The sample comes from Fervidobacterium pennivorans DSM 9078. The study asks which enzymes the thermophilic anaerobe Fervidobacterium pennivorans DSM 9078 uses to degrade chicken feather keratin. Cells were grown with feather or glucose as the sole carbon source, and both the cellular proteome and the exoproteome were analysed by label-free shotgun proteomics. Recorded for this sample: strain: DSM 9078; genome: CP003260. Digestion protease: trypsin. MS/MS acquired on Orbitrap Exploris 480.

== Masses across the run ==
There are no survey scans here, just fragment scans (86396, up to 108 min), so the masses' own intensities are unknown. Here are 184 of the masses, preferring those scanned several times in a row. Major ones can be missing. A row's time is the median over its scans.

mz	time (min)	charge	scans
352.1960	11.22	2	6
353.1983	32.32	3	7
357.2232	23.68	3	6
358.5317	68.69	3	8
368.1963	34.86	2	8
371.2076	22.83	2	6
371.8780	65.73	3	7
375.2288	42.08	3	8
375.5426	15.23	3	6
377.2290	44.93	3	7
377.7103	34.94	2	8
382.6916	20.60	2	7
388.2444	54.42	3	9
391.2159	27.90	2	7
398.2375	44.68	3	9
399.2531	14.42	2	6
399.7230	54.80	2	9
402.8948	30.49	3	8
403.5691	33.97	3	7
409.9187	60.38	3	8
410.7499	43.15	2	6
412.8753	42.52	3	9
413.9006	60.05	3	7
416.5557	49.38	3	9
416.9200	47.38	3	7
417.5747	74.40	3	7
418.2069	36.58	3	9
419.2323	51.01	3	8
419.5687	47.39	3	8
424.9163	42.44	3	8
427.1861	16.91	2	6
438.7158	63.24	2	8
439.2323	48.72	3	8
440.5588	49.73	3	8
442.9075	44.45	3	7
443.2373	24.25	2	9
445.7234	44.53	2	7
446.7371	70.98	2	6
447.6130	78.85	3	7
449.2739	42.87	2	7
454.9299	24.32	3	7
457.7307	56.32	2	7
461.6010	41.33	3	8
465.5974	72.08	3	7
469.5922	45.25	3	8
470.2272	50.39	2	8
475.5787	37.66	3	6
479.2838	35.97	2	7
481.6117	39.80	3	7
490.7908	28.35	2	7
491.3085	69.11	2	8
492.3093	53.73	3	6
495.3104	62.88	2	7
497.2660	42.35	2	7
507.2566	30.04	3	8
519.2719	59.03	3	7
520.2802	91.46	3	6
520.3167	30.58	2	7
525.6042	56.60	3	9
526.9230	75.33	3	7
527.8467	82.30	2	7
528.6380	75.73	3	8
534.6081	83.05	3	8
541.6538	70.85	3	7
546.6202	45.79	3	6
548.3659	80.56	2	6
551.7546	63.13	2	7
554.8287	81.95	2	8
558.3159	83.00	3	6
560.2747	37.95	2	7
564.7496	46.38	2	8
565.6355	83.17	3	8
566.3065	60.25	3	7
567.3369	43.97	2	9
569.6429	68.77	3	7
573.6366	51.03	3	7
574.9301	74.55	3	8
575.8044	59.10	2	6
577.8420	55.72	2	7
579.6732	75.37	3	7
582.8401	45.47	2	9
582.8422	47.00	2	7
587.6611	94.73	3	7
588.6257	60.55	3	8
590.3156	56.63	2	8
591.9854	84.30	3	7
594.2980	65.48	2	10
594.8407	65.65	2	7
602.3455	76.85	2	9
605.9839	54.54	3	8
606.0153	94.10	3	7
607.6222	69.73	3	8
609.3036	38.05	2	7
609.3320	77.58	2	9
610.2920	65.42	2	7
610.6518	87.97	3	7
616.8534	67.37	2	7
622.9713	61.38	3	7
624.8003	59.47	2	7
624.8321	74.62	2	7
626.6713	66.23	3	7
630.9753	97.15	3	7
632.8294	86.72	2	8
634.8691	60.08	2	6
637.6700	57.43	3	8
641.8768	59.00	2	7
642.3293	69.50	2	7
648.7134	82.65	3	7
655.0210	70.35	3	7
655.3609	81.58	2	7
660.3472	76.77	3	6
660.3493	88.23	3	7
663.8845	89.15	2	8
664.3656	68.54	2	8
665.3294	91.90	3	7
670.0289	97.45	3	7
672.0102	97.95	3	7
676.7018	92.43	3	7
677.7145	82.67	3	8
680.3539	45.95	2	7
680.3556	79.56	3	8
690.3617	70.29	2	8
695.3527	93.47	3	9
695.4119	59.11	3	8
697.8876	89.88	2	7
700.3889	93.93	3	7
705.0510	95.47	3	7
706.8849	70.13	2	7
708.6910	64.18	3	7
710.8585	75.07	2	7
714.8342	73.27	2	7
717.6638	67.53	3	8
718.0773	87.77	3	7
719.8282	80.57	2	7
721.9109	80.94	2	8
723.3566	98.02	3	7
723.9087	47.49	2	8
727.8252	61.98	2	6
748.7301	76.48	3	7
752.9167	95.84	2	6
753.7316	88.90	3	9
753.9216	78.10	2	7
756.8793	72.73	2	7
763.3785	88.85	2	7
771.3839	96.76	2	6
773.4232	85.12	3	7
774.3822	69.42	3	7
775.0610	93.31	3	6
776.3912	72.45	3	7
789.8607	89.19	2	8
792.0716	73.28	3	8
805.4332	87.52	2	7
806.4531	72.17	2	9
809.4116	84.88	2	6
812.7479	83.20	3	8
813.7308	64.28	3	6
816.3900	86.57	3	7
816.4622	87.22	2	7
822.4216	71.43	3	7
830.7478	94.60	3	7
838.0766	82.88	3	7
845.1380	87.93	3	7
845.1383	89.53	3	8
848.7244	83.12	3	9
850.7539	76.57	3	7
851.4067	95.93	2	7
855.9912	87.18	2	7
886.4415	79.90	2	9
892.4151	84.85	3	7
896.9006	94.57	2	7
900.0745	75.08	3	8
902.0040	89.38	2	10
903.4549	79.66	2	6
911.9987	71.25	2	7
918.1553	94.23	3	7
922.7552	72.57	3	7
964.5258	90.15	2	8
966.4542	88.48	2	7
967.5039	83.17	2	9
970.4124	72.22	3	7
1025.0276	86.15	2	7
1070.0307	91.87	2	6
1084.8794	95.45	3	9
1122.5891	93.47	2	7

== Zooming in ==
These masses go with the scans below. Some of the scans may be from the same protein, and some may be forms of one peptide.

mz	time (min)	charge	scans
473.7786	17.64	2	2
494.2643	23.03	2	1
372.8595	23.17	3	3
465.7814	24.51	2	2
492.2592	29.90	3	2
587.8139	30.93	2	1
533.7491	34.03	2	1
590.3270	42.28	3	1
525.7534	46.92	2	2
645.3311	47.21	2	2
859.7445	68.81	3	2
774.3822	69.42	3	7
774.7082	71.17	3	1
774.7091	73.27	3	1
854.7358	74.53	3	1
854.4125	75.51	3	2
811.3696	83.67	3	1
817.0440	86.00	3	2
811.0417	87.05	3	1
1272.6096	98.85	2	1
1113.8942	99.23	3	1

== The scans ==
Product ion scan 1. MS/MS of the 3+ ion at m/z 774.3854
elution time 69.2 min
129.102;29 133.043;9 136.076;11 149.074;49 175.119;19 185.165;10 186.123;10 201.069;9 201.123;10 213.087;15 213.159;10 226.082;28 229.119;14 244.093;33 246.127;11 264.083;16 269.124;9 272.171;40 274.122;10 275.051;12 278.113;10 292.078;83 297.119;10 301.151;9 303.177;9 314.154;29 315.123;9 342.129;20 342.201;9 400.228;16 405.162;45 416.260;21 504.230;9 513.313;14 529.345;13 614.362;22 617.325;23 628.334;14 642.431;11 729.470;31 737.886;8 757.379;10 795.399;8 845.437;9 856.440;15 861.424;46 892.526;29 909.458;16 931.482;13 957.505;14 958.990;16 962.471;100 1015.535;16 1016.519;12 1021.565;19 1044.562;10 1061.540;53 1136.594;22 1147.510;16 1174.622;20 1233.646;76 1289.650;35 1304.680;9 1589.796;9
Peptide call: MC[Carbamidomethyl]LVEVDGKDIVTSC[Carbamidomethyl]TLQPR 0.90
Fragment ions:
133.043: imm C(cam)
175.119: y1
185.165: int. LV-CO
186.123: int. GK
201.123: int. VT
213.159: int. LV
229.119: int. VE
246.127: int. C[Carbamidomethyl]L-CO
264.083: a2
272.171: y2
274.122: int. C[Carbamidomethyl]L
292.078: b2
301.151: int. DGK
342.201: int. LVE
400.228: y3
405.162: b3
504.230: b4
513.313: y4
614.362: y5
737.886: y13(2+)
795.399: y14(2+)
861.424: y7
909.458: y16(2+)
958.990: y17(2+)
962.471: y8
1015.535: y18(2+)
1061.540: y9
1147.510: b10
1174.622: y10
1289.650: y11
1589.796: y14

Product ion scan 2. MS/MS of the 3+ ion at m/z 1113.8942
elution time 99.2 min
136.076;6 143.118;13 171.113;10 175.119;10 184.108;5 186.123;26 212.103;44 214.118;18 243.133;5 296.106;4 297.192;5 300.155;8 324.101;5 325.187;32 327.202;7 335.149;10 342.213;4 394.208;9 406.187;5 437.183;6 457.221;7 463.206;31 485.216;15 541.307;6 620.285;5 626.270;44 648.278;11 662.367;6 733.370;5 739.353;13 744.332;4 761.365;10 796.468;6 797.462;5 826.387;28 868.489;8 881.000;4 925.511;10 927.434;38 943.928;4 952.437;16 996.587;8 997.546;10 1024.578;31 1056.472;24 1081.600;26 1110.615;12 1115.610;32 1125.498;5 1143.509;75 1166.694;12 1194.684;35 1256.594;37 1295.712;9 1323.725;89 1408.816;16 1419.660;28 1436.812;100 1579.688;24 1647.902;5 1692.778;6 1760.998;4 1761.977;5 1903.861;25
Peptide call: NVLEALREVGIEIPNLC[Carbamidomethyl]YLSETSIYGAC[Carbamidomethyl]R 0.99
Fragment ions:
136.076: imm Y
143.118: int. GI-CO
171.113: int. GI
175.119: y1
184.108: int. PN-CO
186.123: a2
212.103: int. PN
214.118: b2
243.133: int. LE
296.106: int. C[Carbamidomethyl]Y-CO
300.155: int. GIE
324.101: int. C[Carbamidomethyl]Y
325.187: int. IPN
327.202: b3
335.149: y2
406.187: y3
437.183: int. LC[Carbamidomethyl]Y
463.206: y4
485.216: int. PNLC[Carbamidomethyl]
541.307: b10(2+)
620.285: y11-NH3(2+)
626.270: y5
648.278: int. PNLC[Carbamidomethyl]Y
662.367: b12(2+)
739.353: y6
761.365: int. PNLC[Carbamidomethyl]YL
796.468: b7
826.387: y7
881.000: b16(2+)
925.511: b8
927.434: y8
943.928: y16-NH3(2+)
952.437: y16(2+)
996.587: a9
1024.578: b9
1056.472: y9
1081.600: b10
1125.498: y10-H2O
1143.509: y10
1166.694: a11
1194.684: b11
1256.594: y11
1323.725: b12
1408.816: a13
1419.660: y12
1436.812: b13
1579.688: y13
1647.902: b15
1692.778: y14
1760.998: b16
1903.861: y16

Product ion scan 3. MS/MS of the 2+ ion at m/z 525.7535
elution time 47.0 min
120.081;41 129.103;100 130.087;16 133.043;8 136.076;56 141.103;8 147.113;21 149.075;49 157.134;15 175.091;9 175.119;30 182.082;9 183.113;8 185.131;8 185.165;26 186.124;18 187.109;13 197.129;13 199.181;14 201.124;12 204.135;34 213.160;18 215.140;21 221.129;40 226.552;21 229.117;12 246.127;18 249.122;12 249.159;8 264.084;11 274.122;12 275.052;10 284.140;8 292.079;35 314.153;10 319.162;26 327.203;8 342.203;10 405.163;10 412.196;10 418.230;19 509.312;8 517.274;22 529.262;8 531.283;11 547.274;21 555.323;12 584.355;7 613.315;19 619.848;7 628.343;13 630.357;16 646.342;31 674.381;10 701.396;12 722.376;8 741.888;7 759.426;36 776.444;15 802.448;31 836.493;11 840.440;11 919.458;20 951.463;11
Against scan 1, the neutral mass is about 1270.64 Da lighter. The peaks in common include that scan's b2 and b3. Moved by the same mass: scan 1's y14 to 319.162 (y3 here).
Peptide call: MC[Carbamidomethyl]LVEVDGK 0.99
Fragment ions:
129.103: y1-H2O
130.087: y1-NH3
133.043: imm C(cam)
147.113: y1
186.124: y2-H2O
187.109: y2-NH3
204.135: y2
264.084: a2
292.079: b2
319.162: y3
342.203: int. LVE
405.163: b3
418.230: y4
529.262: y5-H2O
547.274: y5
646.342: y6
759.426: y7
919.458: y8

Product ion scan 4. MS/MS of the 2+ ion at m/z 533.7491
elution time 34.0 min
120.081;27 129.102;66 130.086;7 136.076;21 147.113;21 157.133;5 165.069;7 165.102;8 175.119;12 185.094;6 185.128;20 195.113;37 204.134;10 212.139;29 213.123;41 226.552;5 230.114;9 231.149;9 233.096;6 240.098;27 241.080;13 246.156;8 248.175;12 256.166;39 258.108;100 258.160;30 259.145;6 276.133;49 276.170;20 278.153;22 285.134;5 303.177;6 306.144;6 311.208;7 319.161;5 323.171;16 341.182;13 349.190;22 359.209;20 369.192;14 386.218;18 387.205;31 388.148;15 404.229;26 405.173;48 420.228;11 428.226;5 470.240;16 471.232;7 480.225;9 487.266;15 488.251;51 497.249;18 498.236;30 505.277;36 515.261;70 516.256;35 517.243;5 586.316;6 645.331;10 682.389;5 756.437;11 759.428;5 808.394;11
Compared with scan 3, this peptide measures about 15.99 Da heavier. Recurring here: that scan's y1, y2, y3 and y7.
Peptide call: M[Oxidation]C[Carbamidomethyl]LVEVDGK 0.90
Fragment ions:
129.102: y1-H2O
130.086: y1-NH3
147.113: y1
204.134: y2
319.161: y3
759.428: y7

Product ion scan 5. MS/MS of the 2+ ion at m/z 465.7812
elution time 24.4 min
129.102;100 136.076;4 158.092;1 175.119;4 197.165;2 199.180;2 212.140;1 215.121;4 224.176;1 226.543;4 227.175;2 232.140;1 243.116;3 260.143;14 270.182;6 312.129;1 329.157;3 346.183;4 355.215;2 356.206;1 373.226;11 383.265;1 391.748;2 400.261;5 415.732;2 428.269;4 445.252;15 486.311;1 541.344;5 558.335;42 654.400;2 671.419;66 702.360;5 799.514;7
Peptide call: MKIIVNGR 0.99
Fragment ions:
158.092: y1-NH3
175.119: y1
199.180: int. II-CO
227.175: int. II
232.140: y2
243.116: b2-NH3
260.143: b2
329.157: y3-NH3
346.183: y3
355.215: b3-H2O
373.226: b3
391.748: y7-NH3(2+)
400.261: y7(2+)
445.252: y4
486.311: b4
558.335: y5
671.419: y6
799.514: y7

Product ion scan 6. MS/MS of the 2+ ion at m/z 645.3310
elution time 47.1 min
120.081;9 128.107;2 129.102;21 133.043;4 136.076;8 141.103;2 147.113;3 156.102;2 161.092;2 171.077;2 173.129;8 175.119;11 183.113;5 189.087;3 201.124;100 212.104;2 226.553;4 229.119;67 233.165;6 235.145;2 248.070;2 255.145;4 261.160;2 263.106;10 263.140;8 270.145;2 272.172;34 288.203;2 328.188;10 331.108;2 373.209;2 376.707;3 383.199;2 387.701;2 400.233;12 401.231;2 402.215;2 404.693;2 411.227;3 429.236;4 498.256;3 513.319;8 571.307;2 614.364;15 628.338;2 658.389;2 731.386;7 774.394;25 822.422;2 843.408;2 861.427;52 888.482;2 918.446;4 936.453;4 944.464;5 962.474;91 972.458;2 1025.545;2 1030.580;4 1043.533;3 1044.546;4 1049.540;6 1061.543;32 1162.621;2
Against scan 1, this peptide measures about 1031.49 Da lighter. Recurring here: that scan's y1, y2, y3, y4, y5, y7, y8 and y9.
Peptide call: DIVTSC[Carbamidomethyl]TLQPR 0.99
Fragment ions:
133.043: imm C(cam)
161.092: int. TS-CO
171.077: int. TS-H2O
175.119: y1
189.087: int. TS
201.124: a2
229.119: b2
248.070: int. SC[Carbamidomethyl]
255.145: y2-NH3
272.172: y2
328.188: b3
387.701: y6(2+)
400.233: y3
411.227: b4-H2O
429.236: b4
498.256: b5-H2O
513.319: y4
614.364: y5
774.394: y6
843.408: y7-H2O
861.427: y7
944.464: y8-H2O
962.474: y8
1043.533: y9-H2O
1061.543: y9

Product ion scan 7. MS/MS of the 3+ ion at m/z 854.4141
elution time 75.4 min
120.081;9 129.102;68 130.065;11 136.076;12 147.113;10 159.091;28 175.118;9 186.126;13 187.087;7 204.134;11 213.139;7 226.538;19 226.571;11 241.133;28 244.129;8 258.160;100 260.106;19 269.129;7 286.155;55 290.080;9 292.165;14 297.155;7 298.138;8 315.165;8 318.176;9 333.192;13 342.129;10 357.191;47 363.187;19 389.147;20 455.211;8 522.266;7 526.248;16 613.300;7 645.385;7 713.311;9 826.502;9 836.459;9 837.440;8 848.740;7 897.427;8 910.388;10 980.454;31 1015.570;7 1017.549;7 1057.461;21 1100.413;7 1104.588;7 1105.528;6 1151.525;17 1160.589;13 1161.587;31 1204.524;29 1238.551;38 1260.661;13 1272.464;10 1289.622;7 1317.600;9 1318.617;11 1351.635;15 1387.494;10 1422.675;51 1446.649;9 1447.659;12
Peptide call: KGILQLLLASHDGDC[Carbamidomethyl]TTC[Carbamidomethyl]EMNGK 0.90
Fragment ions:
129.102: y1-H2O
147.113: y1
186.126: b2
204.134: y2
318.176: y3
645.385: b12(2+)
848.740: prec-NH3(3+)
1100.413: y9
1272.464: y11
1387.494: y12
Probable co-eluting peptide: VC[Carbamidomethyl]EIFFENYEEAR (2+), giving y1 175.118, b2 260.106, b3 389.147, y7 910.388, y8 1057.461, y9 1204.524, y11 1446.649

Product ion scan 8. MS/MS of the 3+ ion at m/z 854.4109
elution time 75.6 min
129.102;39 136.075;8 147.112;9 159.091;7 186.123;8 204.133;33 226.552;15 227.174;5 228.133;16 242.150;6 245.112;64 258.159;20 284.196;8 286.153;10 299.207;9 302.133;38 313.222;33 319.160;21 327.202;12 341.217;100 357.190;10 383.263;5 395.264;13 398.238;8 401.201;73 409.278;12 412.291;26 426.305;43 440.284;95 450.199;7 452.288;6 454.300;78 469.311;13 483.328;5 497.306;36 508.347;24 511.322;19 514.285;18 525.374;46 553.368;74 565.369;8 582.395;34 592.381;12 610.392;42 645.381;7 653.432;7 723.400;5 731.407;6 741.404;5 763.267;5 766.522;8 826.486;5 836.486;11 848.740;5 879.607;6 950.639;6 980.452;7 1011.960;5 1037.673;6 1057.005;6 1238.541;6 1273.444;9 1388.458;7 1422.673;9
The same precursor as scan 7 and at about the same time. The peaks in common include that scan's b2, b12(2+), y1 and y2.
Peptide call: KGILQLLLASHDGDC[Carbamidomethyl]TTC[Carbamidomethyl]EMNGK 0.80 or KGILLQLLASHDGDC[Carbamidomethyl]TTC[Carbamidomethyl]EMNGK 0.10
Fragment ions (top candidate):
129.102: y1-H2O
147.112: y1
186.123: b2
204.133: y2
299.207: b3
395.264: b4-NH3
412.291: b4
645.381: b12(2+)
653.432: b6
731.407: b14(2+)
766.522: b7
848.740: prec-NH3(3+)
879.607: b8
950.639: b9
1037.673: b10
1057.005: b19(2+)

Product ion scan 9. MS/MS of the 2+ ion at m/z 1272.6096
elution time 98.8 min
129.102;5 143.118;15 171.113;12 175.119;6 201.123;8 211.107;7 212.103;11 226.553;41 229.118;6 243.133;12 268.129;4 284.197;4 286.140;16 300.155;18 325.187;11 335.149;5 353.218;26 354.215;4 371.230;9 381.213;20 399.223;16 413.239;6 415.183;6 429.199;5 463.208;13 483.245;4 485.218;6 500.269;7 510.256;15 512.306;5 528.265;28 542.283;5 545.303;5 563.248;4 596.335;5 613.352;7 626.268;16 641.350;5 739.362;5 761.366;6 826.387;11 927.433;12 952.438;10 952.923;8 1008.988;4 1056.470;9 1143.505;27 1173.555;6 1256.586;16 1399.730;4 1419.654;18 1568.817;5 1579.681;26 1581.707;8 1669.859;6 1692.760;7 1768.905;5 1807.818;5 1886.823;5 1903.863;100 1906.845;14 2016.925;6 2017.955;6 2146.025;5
Against scan 2, the neutral mass is about 795.46 Da lighter. The peaks in common include scan 2's y9, y10, y11, y12, y13, y14, y16 and y16(2+). Moved by the same mass: scan 2's b9 to 229.118 (b2 here), b10 to 286.140 (b3 here), b11 to 399.223 (b4 here), b12 to 528.265 (b5 here), b13 to 641.350 (b6 here).
Peptide call: EVGIEIPNLC[Carbamidomethyl]YLSETSIYGAC[Carbamidomethyl]R 0.99
Fragment ions:
143.118: int. GI-CO
171.113: int. GI
175.119: y1
201.123: a2
211.107: b2-H2O
212.103: int. PN
229.118: b2
243.133: int. IE
268.129: b3-H2O
286.140: b3
300.155: int. GIE
325.187: int. IPN
335.149: y2
371.230: a4
381.213: b4-H2O
399.223: b4
413.239: int. GIEI
463.208: y4
485.218: int. PNLC[Carbamidomethyl]
500.269: a5
510.256: b5-H2O
528.265: b5
613.352: a6
626.268: y5
641.350: b6
739.362: y6
761.366: int. PNLC[Carbamidomethyl]YL
826.387: y7
927.433: y8
952.438: y16(2+)
1008.988: y17(2+)
1056.470: y9
1143.505: y10
1256.586: y11
1419.654: y12
1579.681: y13
1692.760: y14
1886.823: y16-NH3
1903.863: y16
2016.925: y17

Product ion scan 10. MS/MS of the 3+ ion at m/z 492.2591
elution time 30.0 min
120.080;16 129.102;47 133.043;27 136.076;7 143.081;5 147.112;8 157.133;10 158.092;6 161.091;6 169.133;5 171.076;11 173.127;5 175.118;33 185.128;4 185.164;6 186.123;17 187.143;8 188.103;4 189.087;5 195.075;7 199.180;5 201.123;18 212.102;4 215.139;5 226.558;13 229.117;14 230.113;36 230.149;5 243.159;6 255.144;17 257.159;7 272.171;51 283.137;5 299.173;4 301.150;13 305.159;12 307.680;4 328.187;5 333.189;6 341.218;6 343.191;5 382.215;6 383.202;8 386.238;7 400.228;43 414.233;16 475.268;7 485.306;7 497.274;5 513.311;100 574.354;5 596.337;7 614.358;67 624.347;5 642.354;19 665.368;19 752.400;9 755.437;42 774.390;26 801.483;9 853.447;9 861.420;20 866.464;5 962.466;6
Relative to scan 6, this peptide measures about 185.11 Da heavier. Recurring here: that scan's y1, y2, y3 and y6. Moved by the same mass: that scan's b2 to 414.233 (b4 here), b4 to 614.358 (b6 here).
Peptide call: GKDIVTSC[Carbamidomethyl]TLQPR 0.99
Fragment ions:
133.043: imm C(cam)
158.092: y1-NH3
161.091: int. TS-CO
171.076: int. TS-H2O
173.127: int. VT-CO
175.118: y1
186.123: b2
187.143: int. TL-CO
189.087: int. TS
201.123: int. VT
215.139: int. TL
229.117: int. DI
255.144: y2-NH3
257.159: b5(2+)
272.171: y2
283.137: b3-H2O
299.173: y5-NH3(2+)
301.150: b3
307.680: b6(2+)
328.187: int. DIV
383.202: y3-NH3
386.238: a4
400.228: y3
414.233: b4
485.306: a5
513.311: b5
596.337: b6-H2O
614.358: b6
774.390: y6
861.420: b8
962.466: b9

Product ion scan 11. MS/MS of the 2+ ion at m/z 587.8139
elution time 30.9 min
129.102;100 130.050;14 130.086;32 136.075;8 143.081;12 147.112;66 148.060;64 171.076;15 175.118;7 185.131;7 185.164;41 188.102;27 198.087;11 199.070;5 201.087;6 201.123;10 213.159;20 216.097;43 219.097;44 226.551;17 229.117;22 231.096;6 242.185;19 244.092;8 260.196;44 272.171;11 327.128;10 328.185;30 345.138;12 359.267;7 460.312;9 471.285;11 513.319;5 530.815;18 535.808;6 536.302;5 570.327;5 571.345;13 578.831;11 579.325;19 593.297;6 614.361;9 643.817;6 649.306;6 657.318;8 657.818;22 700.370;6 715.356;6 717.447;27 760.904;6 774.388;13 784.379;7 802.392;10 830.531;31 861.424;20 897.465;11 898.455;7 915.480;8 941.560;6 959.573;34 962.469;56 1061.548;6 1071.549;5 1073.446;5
Compared with scan 6, this peptide measures about 115.03 Da lighter. The peaks in common include that scan's y1, y2, y4, y5, y6, y7, y8 and y9. Moved by the same mass: scan 6's b3 to 213.159 (b2 here).
Peptide call: IVTSC[Carbamidomethyl]TLQPR 0.99
Fragment ions:
175.118: y1
185.164: a2
213.159: b2
272.171: y2
513.319: y4
614.361: y5
774.388: y6
861.424: y7
962.469: y8
1061.548: y9

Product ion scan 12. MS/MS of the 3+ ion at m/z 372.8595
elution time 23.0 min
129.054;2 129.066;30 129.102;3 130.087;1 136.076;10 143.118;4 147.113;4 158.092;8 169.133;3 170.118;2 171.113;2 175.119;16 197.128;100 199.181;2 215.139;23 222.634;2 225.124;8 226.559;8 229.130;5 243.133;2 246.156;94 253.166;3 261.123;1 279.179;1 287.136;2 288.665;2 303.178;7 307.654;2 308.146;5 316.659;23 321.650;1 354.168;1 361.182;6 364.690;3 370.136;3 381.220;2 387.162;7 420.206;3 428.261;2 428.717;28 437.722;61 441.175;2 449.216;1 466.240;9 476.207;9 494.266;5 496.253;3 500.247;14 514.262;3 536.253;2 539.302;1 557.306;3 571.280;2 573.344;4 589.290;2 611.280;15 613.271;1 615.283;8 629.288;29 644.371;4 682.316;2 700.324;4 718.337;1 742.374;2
Peptide call: EIEIRDDAR 0.99
Fragment ions:
158.092: y1-NH3
175.119: y1
215.139: a2
225.124: b2-H2O
229.130: y2-NH3
243.133: b2
246.156: y2
307.654: y5-H2O(2+)
308.146: y5-NH3(2+)
316.659: y5(2+)
354.168: b3-H2O
361.182: y3
364.690: y6-NH3(2+)
387.162: int. RDD
428.717: y7-H2O(2+)
437.722: y7(2+)
476.207: y4
494.266: y8(2+)
500.247: int. IRDD
514.262: int. EIRD
615.283: y5-NH3

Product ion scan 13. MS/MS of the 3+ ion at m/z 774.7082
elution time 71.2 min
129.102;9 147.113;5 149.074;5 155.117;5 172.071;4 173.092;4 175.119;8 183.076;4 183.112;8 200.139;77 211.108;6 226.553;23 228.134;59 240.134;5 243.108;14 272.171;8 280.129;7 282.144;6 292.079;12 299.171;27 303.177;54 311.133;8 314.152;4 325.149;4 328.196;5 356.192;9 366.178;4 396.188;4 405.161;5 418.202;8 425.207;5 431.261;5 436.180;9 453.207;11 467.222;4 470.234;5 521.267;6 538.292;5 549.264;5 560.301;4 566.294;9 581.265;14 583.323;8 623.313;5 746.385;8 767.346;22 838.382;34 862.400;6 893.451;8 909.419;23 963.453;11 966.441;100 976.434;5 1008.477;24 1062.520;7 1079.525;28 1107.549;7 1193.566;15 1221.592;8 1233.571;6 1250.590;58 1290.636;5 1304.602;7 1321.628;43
Compared with scan 1, the neutral mass is about 0.97 Da heavier. The peaks in common include scan 1's b2, b3, y1 and y2. Moved by the same mass: that scan's y7 to 862.400, y8 to 963.453, y9 to 1062.520, y11 to 1290.636.
Peptide call: MC[Carbamidomethyl]LVEVDGKDIVTSC[Carbamidomethyl]TLQ[Deamidated]PR 0.80
Fragment ions:
175.119: y1
272.171: y2
292.079: b2
299.171: y5-H2O(2+)
405.161: b3
862.400: y7
963.453: y8
1062.520: y9
1290.636: y11

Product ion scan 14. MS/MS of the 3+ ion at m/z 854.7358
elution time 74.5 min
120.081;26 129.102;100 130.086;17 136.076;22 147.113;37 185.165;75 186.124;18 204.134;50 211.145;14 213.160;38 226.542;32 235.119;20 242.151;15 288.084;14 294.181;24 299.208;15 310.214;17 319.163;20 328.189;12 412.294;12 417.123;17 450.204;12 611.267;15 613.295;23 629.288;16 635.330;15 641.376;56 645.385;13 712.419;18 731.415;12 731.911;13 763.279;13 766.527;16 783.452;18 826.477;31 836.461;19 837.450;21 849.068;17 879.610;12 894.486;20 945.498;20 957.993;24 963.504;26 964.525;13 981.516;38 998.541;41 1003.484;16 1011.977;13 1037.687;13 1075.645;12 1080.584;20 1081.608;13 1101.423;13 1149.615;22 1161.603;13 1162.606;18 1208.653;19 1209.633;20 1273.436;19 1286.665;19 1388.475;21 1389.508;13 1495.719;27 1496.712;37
Against scan 7, this peptide measures about 0.97 Da heavier. The peaks in common include scan 7's b2, b12(2+), y1 and y2. Shifted by that mass: that scan's y11 to 1273.436, y12 to 1388.475.
Peptide call: KGILQLLLASHDGDC[Carbamidomethyl]TTC[Carbamidomethyl]EMN[Deamidated]GK 0.99
Fragment ions:
129.102: y1-H2O
130.086: y1-NH3
147.113: y1
186.124: b2
204.134: y2
288.084: int. DGD
299.208: b3
319.163: y3
412.294: b4
450.204: y4
645.385: b12(2+)
731.415: b14(2+)
731.911: b14(2+) 13C
763.279: y13(2+)
766.527: b7
849.068: prec-NH3(3+)
879.610: b8
1037.687: b10
1101.423: y9
1273.436: y11
1388.475: y12

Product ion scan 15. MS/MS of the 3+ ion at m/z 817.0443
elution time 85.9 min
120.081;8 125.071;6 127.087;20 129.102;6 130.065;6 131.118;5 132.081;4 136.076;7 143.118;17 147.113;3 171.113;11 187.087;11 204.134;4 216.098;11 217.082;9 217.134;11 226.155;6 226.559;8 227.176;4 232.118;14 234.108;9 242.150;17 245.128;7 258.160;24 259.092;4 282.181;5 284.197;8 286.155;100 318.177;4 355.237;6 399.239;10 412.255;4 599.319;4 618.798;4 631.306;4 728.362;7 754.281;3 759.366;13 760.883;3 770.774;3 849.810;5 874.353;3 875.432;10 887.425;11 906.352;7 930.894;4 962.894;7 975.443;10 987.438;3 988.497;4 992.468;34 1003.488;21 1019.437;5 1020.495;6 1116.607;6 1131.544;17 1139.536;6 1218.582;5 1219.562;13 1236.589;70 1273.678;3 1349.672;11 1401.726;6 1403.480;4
Against scan 7, the neutral mass is about 112.11 Da lighter. Shared peaks include that scan's y1, y2 and y3.
Peptide call: GILQLLLASHDGDC[Carbamidomethyl]TTC[Carbamidomethyl]EM[Oxidation]NGK 0.90
Fragment ions:
129.102: y1-H2O
143.118: a2
147.113: y1
171.113: b2
204.134: y2
284.197: b3
318.177: y3
412.255: b4
754.281: y6
770.774: y13(2+)
849.810: y15(2+)
874.353: y16-CH4SO(2+)
906.352: y16(2+)
930.894: y17-CH4SO(2+)
962.894: y17(2+)
987.438: y18-CH4SO(2+)
1019.437: y18(2+)
1403.480: y12

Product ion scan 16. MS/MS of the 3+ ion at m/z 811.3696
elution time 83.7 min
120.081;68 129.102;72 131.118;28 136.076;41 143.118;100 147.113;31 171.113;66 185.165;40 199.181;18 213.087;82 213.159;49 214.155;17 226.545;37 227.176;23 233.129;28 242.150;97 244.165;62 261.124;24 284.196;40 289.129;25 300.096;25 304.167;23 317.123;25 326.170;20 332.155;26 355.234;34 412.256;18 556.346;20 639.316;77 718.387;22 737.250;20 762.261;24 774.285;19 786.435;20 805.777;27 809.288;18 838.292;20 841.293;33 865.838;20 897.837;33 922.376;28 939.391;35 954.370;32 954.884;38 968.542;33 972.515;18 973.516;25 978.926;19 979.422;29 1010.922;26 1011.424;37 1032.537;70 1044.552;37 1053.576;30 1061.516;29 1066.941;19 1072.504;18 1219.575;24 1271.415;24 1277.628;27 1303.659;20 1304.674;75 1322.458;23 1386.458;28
Against scan 15, the neutral mass is about 17.02 Da lighter. The peaks in common include scan 15's b2, b3, b4 and y1. Shifted by that mass, divided by the ion's charge: scan 15's y6 to 737.250, y12 to 1386.458, y13(2+) to 762.261, y15(2+) to 841.293, y16(2+) to 897.837.
Peptide call: GILQLLLASHDGDC[Carbamidomethyl]TTC[Carbamidomethyl]EM[Oxidation]N[Ammonia-loss]GK 0.70
Fragment ions:
129.102: y1-H2O
143.118: a2
147.113: y1
171.113: b2
284.196: b3
355.234: int. ILQ
412.256: b4
737.250: y6
762.261: y13(2+)
805.777: y14(2+)
838.292: y7
841.293: y15(2+)
865.838: y16-CH4SO(2+)
897.837: y16(2+)
922.376: y17-CH4SO(2+)
954.370: y17(2+)
978.926: y18-CH4SO(2+)
979.422: y18-CH4SO(2+) 13C
1010.922: y18(2+)
1011.424: y18(2+) 13C
1271.415: y11
1322.458: y12-CH4SO
1386.458: y12

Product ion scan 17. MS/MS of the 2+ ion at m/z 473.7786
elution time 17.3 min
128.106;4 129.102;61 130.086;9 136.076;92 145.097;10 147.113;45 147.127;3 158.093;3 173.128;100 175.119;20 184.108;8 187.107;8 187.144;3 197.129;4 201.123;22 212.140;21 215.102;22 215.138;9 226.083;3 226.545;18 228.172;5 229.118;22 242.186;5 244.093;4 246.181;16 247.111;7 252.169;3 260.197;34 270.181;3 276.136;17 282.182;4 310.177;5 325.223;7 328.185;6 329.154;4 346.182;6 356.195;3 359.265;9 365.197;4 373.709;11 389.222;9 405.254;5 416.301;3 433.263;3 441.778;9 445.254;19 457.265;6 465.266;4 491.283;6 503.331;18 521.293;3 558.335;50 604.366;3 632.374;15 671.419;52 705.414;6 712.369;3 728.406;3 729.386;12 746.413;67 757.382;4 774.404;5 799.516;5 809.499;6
Relative to scan 5, the neutral mass is about 15.99 Da heavier. Shared peaks include scan 5's y1, y3, y4, y5, y6 and y7. Shifted by that mass: scan 5's b2 to 276.136, b3 to 389.222.
Peptide call: M[Oxidation]KIIVNGR 0.99
Fragment ions:
158.093: y1-NH3
175.119: y1
212.140: b2-CH4SO
276.136: b2
325.223: b3-CH4SO
329.154: y3-NH3
346.182: y3
389.222: b3
441.778: prec-CH4SO(2+)
445.254: y4
465.266: prec-NH3(2+)
558.335: y5
671.419: y6
799.516: y7
Probable co-eluting peptide: SINESLKR (2+), giving b2 201.123, y3 416.301, y4 503.331, y5 632.374, y6 746.413

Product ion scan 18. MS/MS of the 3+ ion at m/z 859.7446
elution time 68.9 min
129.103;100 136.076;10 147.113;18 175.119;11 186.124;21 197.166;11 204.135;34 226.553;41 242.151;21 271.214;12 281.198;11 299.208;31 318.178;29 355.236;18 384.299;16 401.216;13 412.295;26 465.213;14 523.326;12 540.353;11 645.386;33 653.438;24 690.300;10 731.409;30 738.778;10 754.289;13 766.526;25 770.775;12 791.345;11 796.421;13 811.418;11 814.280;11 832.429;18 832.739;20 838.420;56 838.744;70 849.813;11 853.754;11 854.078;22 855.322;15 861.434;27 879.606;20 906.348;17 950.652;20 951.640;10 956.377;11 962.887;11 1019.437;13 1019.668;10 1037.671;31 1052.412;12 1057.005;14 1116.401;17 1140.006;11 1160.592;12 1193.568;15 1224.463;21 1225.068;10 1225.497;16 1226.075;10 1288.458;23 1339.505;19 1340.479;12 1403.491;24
Compared with scan 7, the neutral mass is about 15.99 Da heavier. The peaks in common include that scan's b2, b12(2+), y1, y2 and y3. Shifted by that mass: scan 7's y9 to 1116.401, y11 to 1288.458, y12 to 1403.491.
Peptide call: KGILQLLLASHDGDC[Carbamidomethyl]TTC[Carbamidomethyl]EM[Oxidation]NGK 0.99
Fragment ions:
129.103: y1-H2O
147.113: y1
186.124: b2
204.135: y2
242.151: int. LQ
271.214: a3
281.198: b3-H2O
299.208: b3
318.178: y3
355.236: int. ILQ
384.299: a4
401.216: y4-CH4SO
412.295: b4
465.213: y4
523.326: b5-NH3
540.353: b5
645.386: b12(2+)
653.438: b6
731.409: b14(2+)
738.778: y13-CH4SO(2+)
754.289: y6
766.526: b7
770.775: y13(2+)
811.418: b15(2+)
814.280: y14(2+)
849.813: y15(2+)
853.754: prec-H2O(3+)
854.078: prec-NH3(3+)
855.322: y7
879.606: b8
906.348: y16(2+)
950.652: b9
956.377: y8
962.887: y17(2+)
1019.437: y18(2+)
1019.668: b10-H2O
1037.671: b10
1052.412: y9-CH4SO
1057.005: b19(2+)
1116.401: y9
1140.006: y20(2+)
1224.463: y11-CH4SO
1225.068: y22(2+)
1288.458: y11
1403.491: y12

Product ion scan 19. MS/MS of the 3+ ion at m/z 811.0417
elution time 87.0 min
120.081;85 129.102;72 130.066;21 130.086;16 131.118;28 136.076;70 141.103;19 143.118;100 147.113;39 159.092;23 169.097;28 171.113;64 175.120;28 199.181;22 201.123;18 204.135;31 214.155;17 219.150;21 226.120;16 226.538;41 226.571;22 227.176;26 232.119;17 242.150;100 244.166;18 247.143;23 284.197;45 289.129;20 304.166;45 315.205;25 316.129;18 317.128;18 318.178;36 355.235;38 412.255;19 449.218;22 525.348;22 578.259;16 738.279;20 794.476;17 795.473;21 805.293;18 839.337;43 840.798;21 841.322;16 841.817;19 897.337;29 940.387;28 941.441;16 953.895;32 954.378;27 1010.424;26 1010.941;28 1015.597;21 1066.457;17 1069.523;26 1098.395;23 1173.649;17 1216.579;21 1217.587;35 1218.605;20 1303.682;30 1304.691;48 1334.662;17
Compared with scan 15, the neutral mass is about 18.01 Da lighter. Recurring here: scan 15's b2, b3, b4, y1, y2 and y3. Shifted by that mass, divided by the ion's charge: scan 15's y15(2+) to 840.798, y16(2+) to 897.337, y17(2+) to 953.895, y18(2+) to 1010.424.
Peptide call: GILQLLLASH[Oxidation]DGDC[Carbamidomethyl]T[Dehydrated]TC[Carbamidomethyl]EMNGK 0.90
Fragment ions:
129.102: y1-H2O
130.086: y1-NH3
143.118: a2
147.113: y1
171.113: b2
204.135: y2
284.197: b3
318.178: y3
355.235: int. ILQ
412.255: b4
449.218: y4
525.348: b5
578.259: y5
738.279: y6
805.293: y14(2+)
839.337: y7
840.798: y15(2+)
897.337: y16(2+)
953.895: y17(2+)
1010.424: y18(2+)

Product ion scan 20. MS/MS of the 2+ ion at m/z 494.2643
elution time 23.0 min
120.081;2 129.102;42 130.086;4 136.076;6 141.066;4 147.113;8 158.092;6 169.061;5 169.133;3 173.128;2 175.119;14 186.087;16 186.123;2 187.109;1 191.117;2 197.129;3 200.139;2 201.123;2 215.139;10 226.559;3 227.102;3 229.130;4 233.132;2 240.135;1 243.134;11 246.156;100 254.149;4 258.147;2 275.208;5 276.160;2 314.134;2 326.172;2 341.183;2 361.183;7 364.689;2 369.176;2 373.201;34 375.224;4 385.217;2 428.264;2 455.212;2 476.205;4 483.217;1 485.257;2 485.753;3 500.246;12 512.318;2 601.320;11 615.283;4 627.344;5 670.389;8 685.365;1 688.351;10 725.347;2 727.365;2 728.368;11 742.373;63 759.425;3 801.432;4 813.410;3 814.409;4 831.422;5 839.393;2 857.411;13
Against scan 12, this peptide measures about 129.04 Da lighter. The peaks in common include that scan's y1, y2, y3 and y4. Shifted by that mass, divided by the ion's charge: that scan's y7(2+) to 373.201 (y6(2+) here).
Peptide call: IEIRDDAR 0.99
Fragment ions:
158.092: y1-NH3
175.119: y1
215.139: a2
229.130: y2-NH3
243.134: b2
246.156: y2
361.183: y3
364.689: y6-NH3(2+)
373.201: y6(2+)
385.217: int. IRD
476.205: y4
485.257: prec-H2O(2+)
485.753: prec-NH3(2+)
500.246: int. IRDD
512.318: b4
615.283: y5-NH3
627.344: b5
725.347: b6-NH3
728.368: y6-NH3
742.373: b6
813.410: b7
857.411: y7-NH3

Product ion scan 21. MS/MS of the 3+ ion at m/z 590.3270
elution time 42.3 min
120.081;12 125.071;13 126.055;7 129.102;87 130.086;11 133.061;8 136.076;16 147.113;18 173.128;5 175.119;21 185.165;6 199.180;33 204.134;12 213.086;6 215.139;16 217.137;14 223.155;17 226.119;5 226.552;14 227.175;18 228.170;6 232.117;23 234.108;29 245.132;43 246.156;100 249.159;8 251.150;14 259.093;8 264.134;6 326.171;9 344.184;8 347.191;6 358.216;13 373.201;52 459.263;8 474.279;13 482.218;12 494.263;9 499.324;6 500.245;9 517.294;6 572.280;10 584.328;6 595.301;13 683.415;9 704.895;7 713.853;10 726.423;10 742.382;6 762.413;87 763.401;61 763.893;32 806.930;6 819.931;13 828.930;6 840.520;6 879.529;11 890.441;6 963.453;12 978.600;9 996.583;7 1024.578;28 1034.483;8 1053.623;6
Relative to scan 12, this peptide measures about 652.40 Da heavier. The peaks in common include scan 12's y1, y2 and y8(2+).
Peptide call: IIVNGREIEIRDDAR 0.90
Fragment ions:
175.119: y1
199.180: a2
227.175: b2
246.156: y2
373.201: y6(2+)
494.263: y8(2+)
500.245: int. IRDD
584.328: prec-H2O(3+)
704.895: b12(2+)
713.853: y12-NH3(2+)
762.413: b13(2+)
819.931: y14-NH3(2+)
996.583: a9
1024.578: b9

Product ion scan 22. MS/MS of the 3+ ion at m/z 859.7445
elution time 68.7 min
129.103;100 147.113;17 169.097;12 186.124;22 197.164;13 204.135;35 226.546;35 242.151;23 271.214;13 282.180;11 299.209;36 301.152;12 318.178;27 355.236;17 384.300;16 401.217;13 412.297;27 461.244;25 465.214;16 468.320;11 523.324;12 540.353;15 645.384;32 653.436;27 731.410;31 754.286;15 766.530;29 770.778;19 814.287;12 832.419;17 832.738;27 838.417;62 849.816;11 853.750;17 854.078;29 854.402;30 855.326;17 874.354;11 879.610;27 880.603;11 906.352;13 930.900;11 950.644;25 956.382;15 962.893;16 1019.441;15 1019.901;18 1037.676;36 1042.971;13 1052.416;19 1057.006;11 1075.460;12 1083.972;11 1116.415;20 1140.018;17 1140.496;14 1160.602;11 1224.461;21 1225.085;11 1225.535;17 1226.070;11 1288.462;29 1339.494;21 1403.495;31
The same precursor as scan 18 and at about the same time. Shared peaks include scan 18's y12, y13(2+), y14(2+), y15(2+), y16(2+), y17(2+), y18(2+) and y20(2+).
Peptide call: KGILQLLLASHDGDC[Carbamidomethyl]TTC[Carbamidomethyl]EM[Oxidation]NGK 0.99
Fragment ions:
129.103: y1-H2O
147.113: y1
169.097: b2-NH3
186.124: b2
204.135: y2
242.151: int. LQ
271.214: a3
282.180: b3-NH3
299.209: b3
301.152: y3-NH3
318.178: y3
355.236: int. ILQ
384.300: a4
401.217: y4-CH4SO
412.297: b4
465.214: y4
468.320: int. ILQL
523.324: b5-NH3
540.353: b5
645.384: b12(2+)
653.436: b6
731.410: b14(2+)
754.286: y6
770.778: y13(2+)
814.287: y14(2+)
838.417: prec-CH4SO(3+)
849.816: y15(2+)
853.750: prec-H2O(3+)
854.078: prec-NH3(3+)
855.326: y7
874.354: y16-CH4SO(2+)
879.610: b8
906.352: y16(2+)
930.900: y17-CH4SO(2+)
950.644: b9
956.382: y8
962.893: y17(2+)
1019.441: y18(2+)
1037.676: b10
1052.416: y9-CH4SO
1057.006: b19(2+)
1116.415: y9
1140.018: y20(2+)
1224.461: y11-CH4SO
1288.462: y11
1339.494: y12-CH4SO
1403.495: y12

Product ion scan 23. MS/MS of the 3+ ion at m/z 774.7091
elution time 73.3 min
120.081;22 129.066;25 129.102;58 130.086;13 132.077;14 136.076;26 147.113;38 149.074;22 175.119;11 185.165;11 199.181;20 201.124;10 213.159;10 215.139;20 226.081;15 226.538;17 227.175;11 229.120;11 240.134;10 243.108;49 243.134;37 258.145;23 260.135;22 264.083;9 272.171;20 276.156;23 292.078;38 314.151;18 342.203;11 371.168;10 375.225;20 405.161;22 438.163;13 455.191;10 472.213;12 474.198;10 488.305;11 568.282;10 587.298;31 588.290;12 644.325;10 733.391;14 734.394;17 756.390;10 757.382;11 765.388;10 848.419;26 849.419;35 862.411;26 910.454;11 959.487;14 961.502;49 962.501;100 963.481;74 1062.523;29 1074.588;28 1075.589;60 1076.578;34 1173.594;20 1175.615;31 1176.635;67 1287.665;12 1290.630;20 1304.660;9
Compared with scan 1, this peptide measures about 0.97 Da heavier. Shared peaks include scan 1's b2, b3, y1 and y2. Shifted by that mass, divided by the ion's charge: that scan's y7 to 862.411, y9 to 1062.523, y10 to 1175.615, y11 to 1290.630, y17(2+) to 959.487.
Peptide call: MC[Carbamidomethyl]LVEVDGKDIVTSC[Carbamidomethyl]TLQ[Deamidated]PR 0.85
Fragment ions:
175.119: y1
264.083: a2
272.171: y2
292.078: b2
405.161: b3
862.411: y7
959.487: y17(2+)
1062.523: y9
1175.615: y10
1290.630: y11

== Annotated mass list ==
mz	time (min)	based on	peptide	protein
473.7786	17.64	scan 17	M[Oxidation]KIIVNGR	Hydrogenase, Fe-only (H9UBT3)
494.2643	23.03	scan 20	IEIRDDAR	Hydrogenase, Fe-only (H9UBT3)
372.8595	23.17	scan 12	EIEIRDDAR	Hydrogenase, Fe-only (H9UBT3)
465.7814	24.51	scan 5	MKIIVNGR	Hydrogenase, Fe-only (H9UBT3)
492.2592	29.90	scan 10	GKDIVTSC[Carbamidomethyl]TLQPR	Hydrogenase, Fe-only (H9UBT3)
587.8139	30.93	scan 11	IVTSC[Carbamidomethyl]TLQPR	Hydrogenase, Fe-only (H9UBT3)
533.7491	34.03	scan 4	M[Oxidation]C[Carbamidomethyl]LVEVDGK	Hydrogenase, Fe-only (H9UBT3)
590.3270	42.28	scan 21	IIVNGREIEIRDDAR	Hydrogenase, Fe-only (H9UBT3)
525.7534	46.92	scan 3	MC[Carbamidomethyl]LVEVDGK	Hydrogenase, Fe-only (H9UBT3)
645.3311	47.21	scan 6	DIVTSC[Carbamidomethyl]TLQPR	Hydrogenase, Fe-only (H9UBT3)
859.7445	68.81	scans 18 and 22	KGILQLLLASHDGDC[Carbamidomethyl]TTC[Carbamidomethyl]EM[Oxidation]NGK	Hydrogenase, Fe-only (H9UBT3)
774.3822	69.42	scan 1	MC[Carbamidomethyl]LVEVDGKDIVTSC[Carbamidomethyl]TLQPR	Hydrogenase, Fe-only (H9UBT3)
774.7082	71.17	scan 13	MC[Carbamidomethyl]LVEVDGKDIVTSC[Carbamidomethyl]TLQ[Deamidated]PR (uncertain)	Hydrogenase, Fe-only (H9UBT3), if the peptide is right
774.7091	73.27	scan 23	MC[Carbamidomethyl]LVEVDGKDIVTSC[Carbamidomethyl]TLQ[Deamidated]PR	Hydrogenase, Fe-only (H9UBT3)
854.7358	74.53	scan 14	KGILQLLLASHDGDC[Carbamidomethyl]TTC[Carbamidomethyl]EMN[Deamidated]GK	Hydrogenase, Fe-only (H9UBT3)
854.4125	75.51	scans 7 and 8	KGILQLLLASHDGDC[Carbamidomethyl]TTC[Carbamidomethyl]EMNGK	Hydrogenase, Fe-only (H9UBT3)
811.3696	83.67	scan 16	GILQLLLASHDGDC[Carbamidomethyl]TTC[Carbamidomethyl]EM[Oxidation]N[Ammonia-loss]GK (uncertain)	Hydrogenase, Fe-only (H9UBT3), if the peptide is right
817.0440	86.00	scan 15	GILQLLLASHDGDC[Carbamidomethyl]TTC[Carbamidomethyl]EM[Oxidation]NGK	Hydrogenase, Fe-only (H9UBT3)
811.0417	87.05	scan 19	GILQLLLASH[Oxidation]DGDC[Carbamidomethyl]T[Dehydrated]TC[Carbamidomethyl]EMNGK	Hydrogenase, Fe-only (H9UBT3)
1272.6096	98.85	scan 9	EVGIEIPNLC[Carbamidomethyl]YLSETSIYGAC[Carbamidomethyl]R	Hydrogenase, Fe-only (H9UBT3)
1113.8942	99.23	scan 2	NVLEALREVGIEIPNLC[Carbamidomethyl]YLSETSIYGAC[Carbamidomethyl]R	Hydrogenase, Fe-only (H9UBT3)

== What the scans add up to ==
- Scans 1, 2, 3, 4, 5, 6, 7, 9, 10, 11, 12, 14, 15, 17, 18, 19, 20, 21, 22 and 23: 13 peptides of Hydrogenase, Fe-only (Ferpe_0862, H9UBT3). These scans cover residues 1-66 and 83-105 of its 668 residues. Scans 8, 13 and 16 may belong here too.